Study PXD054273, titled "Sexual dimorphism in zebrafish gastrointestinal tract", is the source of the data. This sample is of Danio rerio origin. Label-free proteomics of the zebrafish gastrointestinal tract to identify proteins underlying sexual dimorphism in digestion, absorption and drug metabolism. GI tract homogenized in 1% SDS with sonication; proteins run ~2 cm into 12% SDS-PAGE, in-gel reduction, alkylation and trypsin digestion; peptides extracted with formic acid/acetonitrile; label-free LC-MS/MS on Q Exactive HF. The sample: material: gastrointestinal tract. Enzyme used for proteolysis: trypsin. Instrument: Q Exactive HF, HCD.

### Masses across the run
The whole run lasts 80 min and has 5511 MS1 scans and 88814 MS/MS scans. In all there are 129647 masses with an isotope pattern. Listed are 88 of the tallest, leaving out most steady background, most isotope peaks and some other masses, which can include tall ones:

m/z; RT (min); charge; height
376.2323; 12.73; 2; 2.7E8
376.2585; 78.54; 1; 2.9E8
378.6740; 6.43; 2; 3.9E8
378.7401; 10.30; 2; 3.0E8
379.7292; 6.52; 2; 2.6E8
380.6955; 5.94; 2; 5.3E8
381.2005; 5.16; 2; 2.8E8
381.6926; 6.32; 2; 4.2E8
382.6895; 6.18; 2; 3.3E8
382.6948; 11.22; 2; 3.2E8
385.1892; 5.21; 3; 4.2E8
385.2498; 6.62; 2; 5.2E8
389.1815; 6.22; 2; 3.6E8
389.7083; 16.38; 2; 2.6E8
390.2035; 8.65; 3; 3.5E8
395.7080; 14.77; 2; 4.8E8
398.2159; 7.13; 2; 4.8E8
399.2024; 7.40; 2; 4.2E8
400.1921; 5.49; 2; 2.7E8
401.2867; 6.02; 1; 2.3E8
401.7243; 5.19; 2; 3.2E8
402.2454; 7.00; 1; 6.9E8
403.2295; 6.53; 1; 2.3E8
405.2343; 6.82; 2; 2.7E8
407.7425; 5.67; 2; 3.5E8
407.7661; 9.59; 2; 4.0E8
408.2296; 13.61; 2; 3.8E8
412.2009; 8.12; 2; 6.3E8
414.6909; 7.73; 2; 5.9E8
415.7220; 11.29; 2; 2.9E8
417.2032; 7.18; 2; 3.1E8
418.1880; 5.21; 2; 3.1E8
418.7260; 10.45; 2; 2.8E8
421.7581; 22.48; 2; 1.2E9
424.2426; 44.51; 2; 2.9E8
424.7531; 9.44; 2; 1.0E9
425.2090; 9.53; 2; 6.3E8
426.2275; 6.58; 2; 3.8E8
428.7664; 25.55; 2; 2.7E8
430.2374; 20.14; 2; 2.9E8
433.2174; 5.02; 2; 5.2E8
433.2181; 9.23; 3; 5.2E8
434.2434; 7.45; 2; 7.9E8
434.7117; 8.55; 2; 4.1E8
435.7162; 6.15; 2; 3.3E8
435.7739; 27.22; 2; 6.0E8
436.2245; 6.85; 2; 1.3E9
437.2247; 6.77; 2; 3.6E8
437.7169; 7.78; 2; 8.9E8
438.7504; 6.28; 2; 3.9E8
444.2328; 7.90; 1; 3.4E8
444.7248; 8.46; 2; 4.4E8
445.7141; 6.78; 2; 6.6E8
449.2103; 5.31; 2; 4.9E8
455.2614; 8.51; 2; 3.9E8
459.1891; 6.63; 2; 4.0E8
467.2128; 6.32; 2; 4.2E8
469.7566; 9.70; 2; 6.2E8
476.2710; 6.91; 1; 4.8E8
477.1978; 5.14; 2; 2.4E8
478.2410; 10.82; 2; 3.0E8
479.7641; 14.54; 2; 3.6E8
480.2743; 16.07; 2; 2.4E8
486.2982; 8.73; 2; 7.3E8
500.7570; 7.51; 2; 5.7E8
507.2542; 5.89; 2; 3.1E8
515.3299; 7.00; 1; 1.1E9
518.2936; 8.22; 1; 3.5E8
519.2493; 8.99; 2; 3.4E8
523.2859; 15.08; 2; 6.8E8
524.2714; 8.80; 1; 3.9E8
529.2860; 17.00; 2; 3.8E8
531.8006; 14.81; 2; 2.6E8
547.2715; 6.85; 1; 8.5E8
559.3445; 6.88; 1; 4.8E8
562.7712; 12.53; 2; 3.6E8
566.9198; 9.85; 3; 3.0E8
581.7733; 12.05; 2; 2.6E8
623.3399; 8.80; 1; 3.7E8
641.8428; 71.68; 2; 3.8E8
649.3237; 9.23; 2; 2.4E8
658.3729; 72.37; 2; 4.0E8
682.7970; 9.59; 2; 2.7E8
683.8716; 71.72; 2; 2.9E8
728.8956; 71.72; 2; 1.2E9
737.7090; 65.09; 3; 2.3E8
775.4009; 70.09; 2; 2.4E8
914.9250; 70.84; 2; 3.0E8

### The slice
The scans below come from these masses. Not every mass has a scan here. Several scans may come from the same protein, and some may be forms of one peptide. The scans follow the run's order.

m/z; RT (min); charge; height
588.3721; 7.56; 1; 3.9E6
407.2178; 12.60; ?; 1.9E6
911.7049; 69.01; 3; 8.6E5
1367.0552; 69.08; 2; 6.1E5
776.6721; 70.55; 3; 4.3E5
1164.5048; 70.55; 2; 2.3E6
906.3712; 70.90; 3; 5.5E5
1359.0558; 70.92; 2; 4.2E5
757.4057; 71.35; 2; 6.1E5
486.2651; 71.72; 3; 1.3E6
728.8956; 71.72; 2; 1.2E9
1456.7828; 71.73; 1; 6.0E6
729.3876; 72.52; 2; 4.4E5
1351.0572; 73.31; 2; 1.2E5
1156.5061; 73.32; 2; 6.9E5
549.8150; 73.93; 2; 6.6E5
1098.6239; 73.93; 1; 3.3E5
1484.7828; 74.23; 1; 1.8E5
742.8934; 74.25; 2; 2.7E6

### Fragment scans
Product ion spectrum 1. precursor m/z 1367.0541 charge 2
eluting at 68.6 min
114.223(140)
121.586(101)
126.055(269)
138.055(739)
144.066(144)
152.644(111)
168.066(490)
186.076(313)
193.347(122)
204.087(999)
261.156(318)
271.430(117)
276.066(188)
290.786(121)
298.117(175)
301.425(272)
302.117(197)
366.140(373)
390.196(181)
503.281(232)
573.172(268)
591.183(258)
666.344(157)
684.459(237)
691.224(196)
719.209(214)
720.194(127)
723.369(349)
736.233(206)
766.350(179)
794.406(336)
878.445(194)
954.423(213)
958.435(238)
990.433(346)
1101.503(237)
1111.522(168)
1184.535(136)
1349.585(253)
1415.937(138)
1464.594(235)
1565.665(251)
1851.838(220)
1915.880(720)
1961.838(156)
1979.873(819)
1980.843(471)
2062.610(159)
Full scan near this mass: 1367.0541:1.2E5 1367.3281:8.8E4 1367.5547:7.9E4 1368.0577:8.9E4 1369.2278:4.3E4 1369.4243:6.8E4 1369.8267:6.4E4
What each peak is: 261.156 -> y3; 390.196 -> y4; 503.281 -> y5; 666.344 -> y6; 723.369 -> y7; 794.406 -> y8; 954.423 -> y9; 1101.503 -> y10; 1349.585 -> y12; 1464.594 -> y13; 1565.665 -> y14; 1979.873 -> y18; 990.433 -> y18++; 276.066 -> b2; 591.183 -> b5; 1184.535 -> y11-CH4SO; 1961.838 -> y18-H2O; 958.435 -> y18-CH4SO++; 573.172 -> b5-H2O; 736.233 -> b6-H2O; 302.117 -> internal PGM(ox)
Proposed peptides:
1) DC(cam)NNSYPGM(ox)ITDTM(ox)FC(cam)AGYLEGGK [almost certain, 99%]

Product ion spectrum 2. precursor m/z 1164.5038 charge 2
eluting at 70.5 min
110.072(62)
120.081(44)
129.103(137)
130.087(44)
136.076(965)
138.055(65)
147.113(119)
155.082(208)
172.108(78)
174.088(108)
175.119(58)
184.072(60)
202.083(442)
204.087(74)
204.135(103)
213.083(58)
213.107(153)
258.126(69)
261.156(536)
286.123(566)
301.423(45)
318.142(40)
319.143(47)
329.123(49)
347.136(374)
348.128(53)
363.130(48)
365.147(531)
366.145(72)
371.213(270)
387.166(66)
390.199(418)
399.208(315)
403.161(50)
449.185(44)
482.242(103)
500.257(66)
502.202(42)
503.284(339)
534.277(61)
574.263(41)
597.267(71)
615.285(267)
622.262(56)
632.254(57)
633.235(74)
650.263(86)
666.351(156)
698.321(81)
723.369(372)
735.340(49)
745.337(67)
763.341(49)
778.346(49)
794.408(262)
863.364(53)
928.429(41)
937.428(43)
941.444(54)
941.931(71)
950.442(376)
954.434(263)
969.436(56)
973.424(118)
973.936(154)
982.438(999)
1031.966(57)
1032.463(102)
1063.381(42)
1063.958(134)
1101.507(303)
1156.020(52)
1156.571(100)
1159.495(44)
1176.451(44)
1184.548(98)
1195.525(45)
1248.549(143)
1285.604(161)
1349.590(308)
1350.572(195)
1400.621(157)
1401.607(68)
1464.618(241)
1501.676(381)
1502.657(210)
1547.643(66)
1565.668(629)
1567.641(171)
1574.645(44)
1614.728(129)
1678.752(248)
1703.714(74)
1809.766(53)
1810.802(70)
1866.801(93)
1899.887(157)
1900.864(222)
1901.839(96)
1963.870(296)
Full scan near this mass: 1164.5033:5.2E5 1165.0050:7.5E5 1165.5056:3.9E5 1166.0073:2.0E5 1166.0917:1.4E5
Against scan 1, this peptide measures about 405.10 Da lighter. Shared peaks include that scan's y6, y7, y8, y9, y10, y12, y13 and y14.
What each peak is: 147.113 -> y1; 204.135 -> y2; 261.156 -> y3; 390.199 -> y4; 503.284 -> y5; 666.351 -> y6; 723.369 -> y7; 794.408 -> y8; 954.434 -> y9; 1101.507 -> y10; 1248.549 -> y11; 1349.590 -> y12; 1464.618 -> y13; 1565.668 -> y14; 1678.752 -> y15; 1866.801 -> y17; 1963.870 -> y18; 982.438 -> y18++; 1063.958 -> y19++; 202.083 -> b2; 365.147 -> b3; 650.263 -> b6; 763.341 -> b7; 129.103 -> y1-H2O; 130.087 -> y1-NH3; 1184.548 -> y11-CH4SO; 1400.621 -> y13-CH4SO; 1501.676 -> y14-CH4SO; 1547.643 -> y14-H2O; 950.442 -> y18-CH4SO++; 973.424 -> y18-H2O++; 1031.966 -> y19-CH4SO++; 184.072 -> b2-H2O; 347.136 -> b3-H2O; 632.254 -> b6-H2O; 633.235 -> b6-NH3; 745.337 -> b7-H2O; 174.088 -> a2; 155.082 -> internal PG; 286.123 -> internal PGM; 399.208 -> internal PGMI; 449.185 -> internal YPGM; 500.257 -> internal PGMIT; 615.285 -> internal PGMITD; 120.081 -> immonium F; 136.076 -> immonium Y; 1032.463 -> y19-CH4SO++ isotope
Proposed peptides:
1) NSYPGMITDTM(ox)FC(cam)AGYLEGGK [almost certain, 99%]

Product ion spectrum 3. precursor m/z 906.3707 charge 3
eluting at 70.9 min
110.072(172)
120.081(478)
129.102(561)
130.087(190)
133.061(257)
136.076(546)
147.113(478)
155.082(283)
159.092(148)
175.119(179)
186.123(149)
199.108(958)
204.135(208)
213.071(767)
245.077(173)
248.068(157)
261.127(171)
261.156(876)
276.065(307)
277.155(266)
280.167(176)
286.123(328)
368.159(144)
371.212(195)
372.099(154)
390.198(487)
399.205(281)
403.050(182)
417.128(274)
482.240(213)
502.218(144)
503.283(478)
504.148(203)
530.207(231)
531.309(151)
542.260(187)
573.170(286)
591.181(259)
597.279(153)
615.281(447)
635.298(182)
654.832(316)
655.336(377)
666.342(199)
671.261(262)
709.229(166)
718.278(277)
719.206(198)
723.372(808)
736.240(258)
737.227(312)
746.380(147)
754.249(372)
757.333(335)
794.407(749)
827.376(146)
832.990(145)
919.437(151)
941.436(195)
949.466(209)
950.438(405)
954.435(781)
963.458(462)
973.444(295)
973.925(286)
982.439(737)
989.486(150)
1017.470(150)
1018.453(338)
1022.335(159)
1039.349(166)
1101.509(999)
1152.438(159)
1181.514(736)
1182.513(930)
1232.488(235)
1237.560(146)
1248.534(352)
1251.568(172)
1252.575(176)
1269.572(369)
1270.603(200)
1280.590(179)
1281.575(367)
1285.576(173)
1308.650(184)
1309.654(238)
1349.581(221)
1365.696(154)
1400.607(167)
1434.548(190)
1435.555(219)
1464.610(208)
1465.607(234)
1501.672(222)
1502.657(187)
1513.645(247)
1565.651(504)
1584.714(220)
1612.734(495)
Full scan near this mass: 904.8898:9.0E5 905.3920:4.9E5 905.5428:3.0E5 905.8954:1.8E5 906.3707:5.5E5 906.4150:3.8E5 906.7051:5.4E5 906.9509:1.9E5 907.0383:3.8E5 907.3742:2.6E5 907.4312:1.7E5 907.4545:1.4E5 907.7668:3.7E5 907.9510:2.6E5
Relative to scan 1, this peptide measures about 16.00 Da lighter. Recurring here: that scan's y6, y7, y8, y9, y10, y12, y13 and y14. Shifted by that mass, divided by the ion's charge: scan 1's y18++ to 982.439.
What each peak is: 147.113 -> y1; 204.135 -> y2; 261.156 -> y3; 390.198 -> y4; 503.283 -> y5; 666.342 -> y6; 723.372 -> y7; 794.407 -> y8; 954.435 -> y9; 1101.509 -> y10; 1248.534 -> y11; 1349.581 -> y12; 1464.610 -> y13; 1565.651 -> y14; 982.439 -> y18++; 276.065 -> b2; 504.148 -> b4; 591.181 -> b5; 754.249 -> b6; 1039.349 -> b9; 1152.438 -> b10; 129.102 -> y1-H2O; 130.087 -> y1-NH3; 186.123 -> y2-H2O; 542.260 -> y10-H2O++; 1400.607 -> y13-CH4SO; 1501.672 -> y14-CH4SO; 950.438 -> y18-CH4SO++; 973.444 -> y18-H2O++; 973.925 -> y18-NH3++; 372.099 -> b3-H2O; 573.170 -> b5-H2O; 736.240 -> b6-H2O; 737.227 -> b6-NH3; 1022.335 -> b9-NH3; 248.068 -> a2; 155.082 -> internal PG; 277.155 -> internal YL; 286.123 -> internal PGM; 399.205 -> internal PGMI; 615.281 -> internal PGMITD; 120.081 -> immonium F; 136.076 -> immonium Y; 1465.607 -> y13 isotope
Proposed peptides:
1) DC(cam)NNSYPGMITDTM(ox)FC(cam)AGYLEGGK [almost certain, 99%]

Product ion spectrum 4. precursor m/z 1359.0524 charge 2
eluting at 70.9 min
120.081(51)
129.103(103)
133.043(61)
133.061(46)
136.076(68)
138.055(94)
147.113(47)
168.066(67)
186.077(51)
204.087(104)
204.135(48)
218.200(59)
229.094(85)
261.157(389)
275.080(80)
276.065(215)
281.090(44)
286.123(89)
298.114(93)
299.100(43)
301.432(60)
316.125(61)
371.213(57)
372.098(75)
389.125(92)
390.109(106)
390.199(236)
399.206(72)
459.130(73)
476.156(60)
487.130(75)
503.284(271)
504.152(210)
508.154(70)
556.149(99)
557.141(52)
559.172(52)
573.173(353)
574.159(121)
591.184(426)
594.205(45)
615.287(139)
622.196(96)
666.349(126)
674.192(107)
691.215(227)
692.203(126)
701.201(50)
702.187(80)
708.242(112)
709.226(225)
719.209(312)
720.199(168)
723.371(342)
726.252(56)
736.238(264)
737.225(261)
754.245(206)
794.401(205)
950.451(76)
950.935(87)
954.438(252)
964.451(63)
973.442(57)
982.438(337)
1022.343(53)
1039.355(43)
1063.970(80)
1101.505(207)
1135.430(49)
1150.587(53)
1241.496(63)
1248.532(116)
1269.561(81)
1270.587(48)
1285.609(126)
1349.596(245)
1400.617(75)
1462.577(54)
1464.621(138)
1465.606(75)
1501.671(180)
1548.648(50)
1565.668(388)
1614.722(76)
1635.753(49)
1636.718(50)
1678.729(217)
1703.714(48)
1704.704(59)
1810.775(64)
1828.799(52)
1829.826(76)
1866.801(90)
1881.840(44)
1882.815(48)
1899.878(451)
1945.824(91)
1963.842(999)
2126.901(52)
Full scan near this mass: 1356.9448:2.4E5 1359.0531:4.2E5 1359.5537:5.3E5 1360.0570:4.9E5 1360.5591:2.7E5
Same neutral mass as scan 3, in a different charge state and at about the same time. Shared peaks include that scan's y8, y9, y10, y11, y12, y13, y14 and y18++.
What each peak is: 147.113 -> y1; 204.135 -> y2; 261.157 -> y3; 390.199 -> y4; 503.284 -> y5; 666.349 -> y6; 723.371 -> y7; 794.401 -> y8; 954.438 -> y9; 1101.505 -> y10; 1248.532 -> y11; 1349.596 -> y12; 1464.621 -> y13; 1565.668 -> y14; 1678.729 -> y15; 1866.801 -> y17; 1963.842 -> y18; 982.438 -> y18++; 2126.901 -> y19; 1063.970 -> y19++; 276.065 -> b2; 390.109 -> b3; 504.152 -> b4; 591.184 -> b5; 754.245 -> b6; 1039.355 -> b9; 129.103 -> y1-H2O; 1400.617 -> y13-CH4SO; 1501.671 -> y14-CH4SO; 1548.648 -> y14-NH3; 1899.878 -> y18-CH4SO; 973.442 -> y18-H2O++; 372.098 -> b3-H2O; 487.130 -> b4-NH3; 573.173 -> b5-H2O; 574.159 -> b5-NH3; 736.238 -> b6-H2O; 737.225 -> b6-NH3; 1022.343 -> b9-NH3; 1135.430 -> b10-NH3; 476.156 -> a4; 726.252 -> a6; 229.094 -> internal NN; 275.080 -> internal C(cam)N; 286.123 -> internal PGM; 298.114 -> internal NNS-H2O; 316.125 -> internal NNS; 389.125 -> internal C(cam)NN; 399.206 -> internal PGMI; 615.287 -> internal PGMITD; 120.081 -> immonium F; 133.043 -> immonium C(cam); 136.076 -> immonium Y
Proposed peptides:
1) DC(cam)NNSYPGMITDTM(ox)FC(cam)AGYLEGGK [almost certain, 99%]

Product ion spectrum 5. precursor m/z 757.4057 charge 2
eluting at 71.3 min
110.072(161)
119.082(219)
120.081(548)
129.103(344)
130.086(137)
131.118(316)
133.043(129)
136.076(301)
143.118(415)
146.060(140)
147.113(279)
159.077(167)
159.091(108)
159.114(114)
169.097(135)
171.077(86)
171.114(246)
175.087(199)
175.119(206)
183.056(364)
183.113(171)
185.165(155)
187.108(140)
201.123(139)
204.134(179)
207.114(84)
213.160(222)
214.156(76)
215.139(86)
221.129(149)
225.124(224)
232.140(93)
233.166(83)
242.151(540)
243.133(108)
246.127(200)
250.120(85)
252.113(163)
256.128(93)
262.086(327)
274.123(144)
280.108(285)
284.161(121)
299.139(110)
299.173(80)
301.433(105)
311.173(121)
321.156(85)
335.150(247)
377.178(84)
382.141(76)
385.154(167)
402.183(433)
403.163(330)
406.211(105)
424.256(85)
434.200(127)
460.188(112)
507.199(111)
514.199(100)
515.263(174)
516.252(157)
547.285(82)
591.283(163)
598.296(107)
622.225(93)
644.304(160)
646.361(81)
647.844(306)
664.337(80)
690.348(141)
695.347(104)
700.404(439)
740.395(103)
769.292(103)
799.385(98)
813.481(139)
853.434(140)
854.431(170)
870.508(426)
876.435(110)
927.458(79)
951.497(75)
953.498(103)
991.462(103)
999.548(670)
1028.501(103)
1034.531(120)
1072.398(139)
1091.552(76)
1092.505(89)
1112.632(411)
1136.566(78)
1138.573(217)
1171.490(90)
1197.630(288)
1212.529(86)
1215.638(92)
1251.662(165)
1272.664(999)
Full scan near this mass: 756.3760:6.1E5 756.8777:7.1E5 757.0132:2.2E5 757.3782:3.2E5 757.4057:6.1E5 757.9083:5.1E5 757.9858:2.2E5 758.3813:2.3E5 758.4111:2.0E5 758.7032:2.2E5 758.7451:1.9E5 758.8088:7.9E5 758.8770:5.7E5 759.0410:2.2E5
What each peak is: 175.119 -> y1; 434.200 -> y3; 547.285 -> y4; 870.508 -> y7; 999.548 -> y8; 1112.632 -> y9; 1272.664 -> y10; 242.151 -> b2; 402.183 -> b3; 515.263 -> b4; 644.304 -> b5; 740.395 -> y6-NH3; 225.124 -> b2-NH3; 385.154 -> b3-NH3; 214.156 -> a2; 403.163 -> internal C(cam)LE; 516.252 -> internal C(cam)LEI; 133.043 -> immonium C(cam)
Proposed peptides:
1) LQC(cam)LEIPILSD(cam)R [more likely than not, 70%]

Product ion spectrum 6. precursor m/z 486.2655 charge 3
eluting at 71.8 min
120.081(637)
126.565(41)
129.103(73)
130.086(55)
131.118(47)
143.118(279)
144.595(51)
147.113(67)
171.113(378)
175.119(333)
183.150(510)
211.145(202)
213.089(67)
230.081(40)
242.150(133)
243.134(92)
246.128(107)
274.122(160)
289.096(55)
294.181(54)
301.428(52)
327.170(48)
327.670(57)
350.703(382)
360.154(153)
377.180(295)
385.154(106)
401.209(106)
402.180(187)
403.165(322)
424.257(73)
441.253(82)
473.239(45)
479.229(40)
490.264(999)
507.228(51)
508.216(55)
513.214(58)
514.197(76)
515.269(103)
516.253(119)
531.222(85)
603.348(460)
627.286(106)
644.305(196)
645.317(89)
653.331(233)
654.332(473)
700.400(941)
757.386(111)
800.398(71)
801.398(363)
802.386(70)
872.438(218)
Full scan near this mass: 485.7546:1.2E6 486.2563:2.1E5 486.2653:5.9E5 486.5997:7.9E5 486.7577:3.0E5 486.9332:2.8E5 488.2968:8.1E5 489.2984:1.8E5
What each peak is: 175.119 -> y1; 377.180 -> y3; 490.264 -> y4; 603.348 -> y5; 700.400 -> y6; 350.703 -> y6++; 242.150 -> b2; 402.180 -> b3; 515.269 -> b4; 644.305 -> b5; 757.386 -> b6; 360.154 -> y3-NH3; 473.239 -> y4-NH3; 385.154 -> b3-NH3; 627.286 -> b5-NH3; 183.150 -> internal IP-CO; 211.145 -> internal IP; 243.134 -> internal LE; 246.128 -> internal C(cam)L-CO; 274.122 -> internal C(cam)L; 289.096 -> internal QC(cam); 403.165 -> internal C(cam)LE; 516.253 -> internal C(cam)LEI; 531.222 -> internal QC(cam)LE
Proposed peptides:
1) LQC(cam)LEIPILSDR [almost certain, 99%]

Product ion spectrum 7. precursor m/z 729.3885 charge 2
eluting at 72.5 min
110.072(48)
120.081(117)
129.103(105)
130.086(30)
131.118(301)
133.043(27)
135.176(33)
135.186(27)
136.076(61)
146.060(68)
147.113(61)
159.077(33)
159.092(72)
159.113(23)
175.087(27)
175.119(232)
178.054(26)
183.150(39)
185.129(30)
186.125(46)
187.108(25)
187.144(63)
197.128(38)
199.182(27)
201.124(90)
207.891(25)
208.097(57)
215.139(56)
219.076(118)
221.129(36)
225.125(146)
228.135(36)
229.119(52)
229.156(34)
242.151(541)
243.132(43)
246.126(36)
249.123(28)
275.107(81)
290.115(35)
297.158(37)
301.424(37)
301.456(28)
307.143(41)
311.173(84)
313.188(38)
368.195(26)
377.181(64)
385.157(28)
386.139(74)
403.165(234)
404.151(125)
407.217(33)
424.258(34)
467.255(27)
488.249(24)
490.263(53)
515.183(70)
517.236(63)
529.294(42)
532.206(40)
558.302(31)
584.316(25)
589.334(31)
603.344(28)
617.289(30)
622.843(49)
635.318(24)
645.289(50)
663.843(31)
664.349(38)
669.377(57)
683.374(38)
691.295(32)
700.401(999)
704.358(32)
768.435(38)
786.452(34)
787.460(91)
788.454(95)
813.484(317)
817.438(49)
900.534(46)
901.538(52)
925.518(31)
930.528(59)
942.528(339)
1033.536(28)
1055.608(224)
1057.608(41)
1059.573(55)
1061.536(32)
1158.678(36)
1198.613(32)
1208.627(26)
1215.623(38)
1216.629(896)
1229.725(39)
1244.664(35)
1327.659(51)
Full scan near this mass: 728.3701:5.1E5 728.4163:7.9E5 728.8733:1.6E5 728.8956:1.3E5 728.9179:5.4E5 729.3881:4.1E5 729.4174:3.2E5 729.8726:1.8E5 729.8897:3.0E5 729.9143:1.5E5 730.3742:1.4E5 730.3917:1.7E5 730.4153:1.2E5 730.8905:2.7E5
Compared with scan 6, the neutral mass is about 0.99 Da heavier. Shared peaks include that scan's y1, y3, y4, y5 and y6. Moved by the same mass: that scan's b2 to 243.132, b3 to 403.165, b5 to 645.289.
What each peak is: 175.119 -> y1; 377.181 -> y3; 490.263 -> y4; 603.344 -> y5; 700.401 -> y6; 813.484 -> y7; 942.528 -> y8; 1055.608 -> y9; 1215.623 -> y10; 243.132 -> b2; 403.165 -> b3; 645.289 -> b5; 683.374 -> y6-NH3; 1198.613 -> y10-NH3; 1327.659 -> y11-NH3; 663.843 -> y11-H2O++; 225.125 -> b2-H2O; 385.157 -> b3-H2O; 386.139 -> b3-NH3; 215.139 -> a2; 532.206 -> internal Q(deam)C(cam)LE; 133.043 -> immonium C(cam); 664.349 -> y11-H2O++ isotope
Proposed peptides:
1) LQ(deam)C(cam)LEIPILSDR [almost certain, 99%]

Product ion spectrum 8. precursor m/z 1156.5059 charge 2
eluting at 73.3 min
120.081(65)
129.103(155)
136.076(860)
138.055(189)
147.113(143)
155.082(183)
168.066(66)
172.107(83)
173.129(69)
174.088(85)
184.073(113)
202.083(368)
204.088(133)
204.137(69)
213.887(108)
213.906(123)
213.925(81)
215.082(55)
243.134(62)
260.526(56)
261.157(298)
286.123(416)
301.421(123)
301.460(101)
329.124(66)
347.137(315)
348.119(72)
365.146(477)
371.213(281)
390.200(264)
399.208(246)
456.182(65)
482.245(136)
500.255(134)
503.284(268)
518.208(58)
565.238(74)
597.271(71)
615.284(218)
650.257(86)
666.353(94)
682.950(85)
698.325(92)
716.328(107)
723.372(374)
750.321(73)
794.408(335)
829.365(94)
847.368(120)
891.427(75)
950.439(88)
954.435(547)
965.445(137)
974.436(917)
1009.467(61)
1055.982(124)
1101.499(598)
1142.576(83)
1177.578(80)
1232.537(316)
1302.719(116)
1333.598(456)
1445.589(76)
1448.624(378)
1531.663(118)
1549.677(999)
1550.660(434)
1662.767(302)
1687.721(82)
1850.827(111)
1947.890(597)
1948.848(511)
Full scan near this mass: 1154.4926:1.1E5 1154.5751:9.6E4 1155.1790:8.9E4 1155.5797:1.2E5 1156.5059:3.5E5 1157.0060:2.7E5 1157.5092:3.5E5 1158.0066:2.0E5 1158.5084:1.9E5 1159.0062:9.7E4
Against scan 2, the neutral mass is about 16.00 Da lighter. Recurring here: that scan's y3, y4, y5, y6, y7, y8, y9 and y10. Shifted by that mass: scan 2's y11 to 1232.537, y12 to 1333.598, y13 to 1448.624, y14 to 1549.677, y15 to 1662.767.
What each peak is: 147.113 -> y1; 204.137 -> y2; 261.157 -> y3; 390.200 -> y4; 503.284 -> y5; 666.353 -> y6; 723.372 -> y7; 794.408 -> y8; 954.435 -> y9; 1101.499 -> y10; 1232.537 -> y11; 1333.598 -> y12; 1448.624 -> y13; 1549.677 -> y14; 1662.767 -> y15; 1850.827 -> y17; 1947.890 -> y18; 974.436 -> y18++; 1055.982 -> y19++; 202.083 -> b2; 365.146 -> b3; 650.257 -> b6; 129.103 -> y1-H2O; 1531.663 -> y14-H2O; 965.445 -> y18-H2O++; 184.073 -> b2-H2O; 347.137 -> b3-H2O; 348.119 -> b3-NH3; 847.368 -> b8-NH3; 174.088 -> a2; 155.082 -> internal PG; 243.134 -> internal LE; 286.123 -> internal PGM; 399.208 -> internal PGMI; 500.255 -> internal PGMIT; 615.284 -> internal PGMITD; 120.081 -> immonium F; 136.076 -> immonium Y
Proposed peptides:
1) NSYPGMITDTMFC(cam)AGYLEGGK [almost certain, 99%]

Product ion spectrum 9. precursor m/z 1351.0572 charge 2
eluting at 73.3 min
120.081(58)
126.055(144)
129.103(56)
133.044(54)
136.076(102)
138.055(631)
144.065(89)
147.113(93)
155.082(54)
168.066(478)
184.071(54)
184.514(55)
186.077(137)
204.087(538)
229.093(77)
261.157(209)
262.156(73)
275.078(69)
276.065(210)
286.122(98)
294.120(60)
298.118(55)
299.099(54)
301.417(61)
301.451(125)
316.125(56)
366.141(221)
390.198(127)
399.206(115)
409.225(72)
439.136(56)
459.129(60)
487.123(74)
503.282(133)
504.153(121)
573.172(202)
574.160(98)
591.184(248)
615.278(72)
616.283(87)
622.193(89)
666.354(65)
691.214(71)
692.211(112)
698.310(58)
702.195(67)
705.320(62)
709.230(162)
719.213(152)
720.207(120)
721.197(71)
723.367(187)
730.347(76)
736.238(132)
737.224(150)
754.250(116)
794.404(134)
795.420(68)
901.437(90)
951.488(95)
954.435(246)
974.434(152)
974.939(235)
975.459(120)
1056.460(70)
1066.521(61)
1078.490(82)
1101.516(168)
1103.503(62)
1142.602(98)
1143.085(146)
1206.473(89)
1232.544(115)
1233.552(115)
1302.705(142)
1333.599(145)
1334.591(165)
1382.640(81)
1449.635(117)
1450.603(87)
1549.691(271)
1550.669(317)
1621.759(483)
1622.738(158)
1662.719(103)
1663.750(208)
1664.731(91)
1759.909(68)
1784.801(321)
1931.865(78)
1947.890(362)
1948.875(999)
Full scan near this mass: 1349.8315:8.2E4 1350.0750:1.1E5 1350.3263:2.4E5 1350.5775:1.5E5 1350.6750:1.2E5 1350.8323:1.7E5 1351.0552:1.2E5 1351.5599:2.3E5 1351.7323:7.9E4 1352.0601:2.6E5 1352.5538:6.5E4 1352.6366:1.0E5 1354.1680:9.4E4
Against scan 4, this peptide measures about 15.99 Da lighter. Shared peaks include that scan's y3, y4, y5, y6, y7, y8, y9 and y10. Moved by the same mass, divided by the ion's charge: scan 4's y11 to 1232.544, y12 to 1333.599, y18 to 1947.890, y18++ to 974.434.
What each peak is: 147.113 -> y1; 261.157 -> y3; 390.198 -> y4; 503.282 -> y5; 666.354 -> y6; 723.367 -> y7; 794.404 -> y8; 954.435 -> y9; 1101.516 -> y10; 1232.544 -> y11; 1333.599 -> y12; 1947.890 -> y18; 974.434 -> y18++; 276.065 -> b2; 504.153 -> b4; 591.184 -> b5; 754.250 -> b6; 129.103 -> y1-H2O; 487.123 -> b4-NH3; 573.172 -> b5-H2O; 574.160 -> b5-NH3; 736.238 -> b6-H2O; 737.224 -> b6-NH3; 286.122 -> internal PGM; 316.125 -> internal NNS; 399.206 -> internal PGMI; 615.278 -> internal PGMITD; 120.081 -> immonium F; 133.044 -> immonium C(cam); 136.076 -> immonium Y; 974.939 -> y18++ isotope; 1233.552 -> y11 isotope
Proposed peptides:
1) DC(cam)NNSYPGMITDTMFC(cam)AGYLEGGK [almost certain, 99%]

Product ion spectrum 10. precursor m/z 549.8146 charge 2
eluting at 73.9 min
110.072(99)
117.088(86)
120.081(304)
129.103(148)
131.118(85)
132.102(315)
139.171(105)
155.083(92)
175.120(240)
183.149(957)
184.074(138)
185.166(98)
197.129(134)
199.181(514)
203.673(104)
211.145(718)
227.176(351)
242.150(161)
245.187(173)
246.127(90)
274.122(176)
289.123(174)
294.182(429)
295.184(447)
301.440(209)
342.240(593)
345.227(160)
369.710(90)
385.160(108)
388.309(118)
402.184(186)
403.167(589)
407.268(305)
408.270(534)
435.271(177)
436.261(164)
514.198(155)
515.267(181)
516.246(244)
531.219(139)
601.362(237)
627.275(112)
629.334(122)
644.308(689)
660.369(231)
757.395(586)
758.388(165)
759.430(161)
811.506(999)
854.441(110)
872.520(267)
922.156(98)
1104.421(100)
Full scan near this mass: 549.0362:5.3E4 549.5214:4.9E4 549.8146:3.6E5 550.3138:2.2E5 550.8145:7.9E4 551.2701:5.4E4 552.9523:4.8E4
Against scan 6, the neutral mass is about 358.16 Da lighter. The peaks in common include that scan's b2, b3, b4, b5 and b6. Moved by the same mass: scan 6's y4 to 132.102 (y1 here), y5 to 245.187 (y2 here), y6 to 342.240 (y3 here).
What each peak is: 132.102 -> y1; 245.187 -> y2; 342.240 -> y3; 242.150 -> b2; 402.184 -> b3; 515.267 -> b4; 644.308 -> b5; 757.395 -> b6; 854.441 -> b7; 227.176 -> y2-H2O; 385.160 -> b3-NH3; 627.275 -> b5-NH3; 403.167 -> internal C(cam)LE; 516.246 -> internal C(cam)LEI
Proposed peptides:
1) LQC(cam)LEIPIL [highly likely, 95%]

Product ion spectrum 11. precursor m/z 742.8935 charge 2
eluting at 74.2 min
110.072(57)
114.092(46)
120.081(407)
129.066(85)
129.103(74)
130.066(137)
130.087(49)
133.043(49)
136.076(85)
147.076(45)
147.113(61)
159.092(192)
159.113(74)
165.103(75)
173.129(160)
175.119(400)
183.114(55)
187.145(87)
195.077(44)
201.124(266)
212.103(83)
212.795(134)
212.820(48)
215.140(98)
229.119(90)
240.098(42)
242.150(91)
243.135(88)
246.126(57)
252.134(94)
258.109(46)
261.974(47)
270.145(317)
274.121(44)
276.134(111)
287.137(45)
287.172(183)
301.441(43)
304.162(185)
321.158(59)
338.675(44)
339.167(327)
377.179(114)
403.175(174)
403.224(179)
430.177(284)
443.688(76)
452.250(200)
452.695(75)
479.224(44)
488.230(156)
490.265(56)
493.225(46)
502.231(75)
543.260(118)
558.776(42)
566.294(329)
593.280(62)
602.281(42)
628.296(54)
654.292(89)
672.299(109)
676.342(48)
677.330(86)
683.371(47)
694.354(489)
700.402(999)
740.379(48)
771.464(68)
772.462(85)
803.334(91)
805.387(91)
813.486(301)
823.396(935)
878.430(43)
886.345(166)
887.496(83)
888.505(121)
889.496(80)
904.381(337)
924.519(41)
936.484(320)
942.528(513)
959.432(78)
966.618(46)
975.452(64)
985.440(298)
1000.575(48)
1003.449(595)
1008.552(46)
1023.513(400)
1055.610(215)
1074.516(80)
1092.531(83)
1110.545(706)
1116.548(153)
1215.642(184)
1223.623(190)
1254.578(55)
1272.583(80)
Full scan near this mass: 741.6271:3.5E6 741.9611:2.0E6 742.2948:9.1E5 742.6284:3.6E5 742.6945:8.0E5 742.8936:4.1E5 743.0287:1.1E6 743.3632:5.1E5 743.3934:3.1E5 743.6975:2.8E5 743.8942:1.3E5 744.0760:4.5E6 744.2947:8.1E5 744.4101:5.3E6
Compared with scan 6, this peptide measures about 28.00 Da heavier. Recurring here: scan 6's y1, y3, y4 and y6. Moved by the same mass: scan 6's b2 to 270.145, b3 to 430.177, b4 to 543.260, b5 to 672.299.
What each peak is: 175.119 -> y1; 377.179 -> y3; 490.265 -> y4; 700.402 -> y6; 813.486 -> y7; 942.528 -> y8; 1055.610 -> y9; 1215.642 -> y10; 270.145 -> b2; 430.177 -> b3; 543.260 -> b4; 672.299 -> b5; 683.371 -> y6-NH3; 924.519 -> y8-H2O; 252.134 -> b2-H2O; 654.292 -> b5-H2O; 114.092 -> a1; 242.150 -> a2; 133.043 -> immonium C(cam)
Proposed peptides:
1) (fo)-LQC(cam)LEIPILSDR [highly likely, 85%]

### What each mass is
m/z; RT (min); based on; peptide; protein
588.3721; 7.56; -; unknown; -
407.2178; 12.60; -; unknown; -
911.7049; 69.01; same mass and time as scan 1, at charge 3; DC(cam)NNSYPGM(ox)ITDTM(ox)FC(cam)AGYLEGGK; prss59.1
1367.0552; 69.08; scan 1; DC(cam)NNSYPGM(ox)ITDTM(ox)FC(cam)AGYLEGGK; prss59.1
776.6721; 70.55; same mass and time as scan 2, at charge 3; NSYPGMITDTM(ox)FC(cam)AGYLEGGK; prss59.1
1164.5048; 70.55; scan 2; NSYPGMITDTM(ox)FC(cam)AGYLEGGK; prss59.1
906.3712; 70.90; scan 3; DC(cam)NNSYPGMITDTM(ox)FC(cam)AGYLEGGK; prss59.1
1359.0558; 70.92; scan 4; DC(cam)NNSYPGMITDTM(ox)FC(cam)AGYLEGGK; prss59.1
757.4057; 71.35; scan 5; LQC(cam)LEIPILSD(cam)R (uncertain); prss59.1, if the peptide is right
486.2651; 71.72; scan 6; LQC(cam)LEIPILSDR; prss59.1
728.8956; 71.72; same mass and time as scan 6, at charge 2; LQC(cam)LEIPILSDR; prss59.1
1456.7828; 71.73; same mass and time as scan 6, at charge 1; LQC(cam)LEIPILSDR; prss59.1
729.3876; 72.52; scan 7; LQ(deam)C(cam)LEIPILSDR; prss59.1
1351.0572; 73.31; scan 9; DC(cam)NNSYPGMITDTMFC(cam)AGYLEGGK; prss59.1
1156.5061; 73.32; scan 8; NSYPGMITDTMFC(cam)AGYLEGGK; prss59.1
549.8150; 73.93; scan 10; LQC(cam)LEIPIL; prss59.1
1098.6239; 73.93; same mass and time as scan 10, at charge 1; LQC(cam)LEIPIL; prss59.1
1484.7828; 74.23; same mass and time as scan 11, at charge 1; (fo)-LQC(cam)LEIPILSDR; prss59.1
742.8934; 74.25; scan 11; (fo)-LQC(cam)LEIPILSDR; prss59.1

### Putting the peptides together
- Scans 1, 2, 3, 4, 6, 7, 8, 9, 10 and 11: 4 peptides of trypsin (prss59.1, F1R894). These scans cover residues 154-189 of its 242 residues. Scan 5 may belong here too.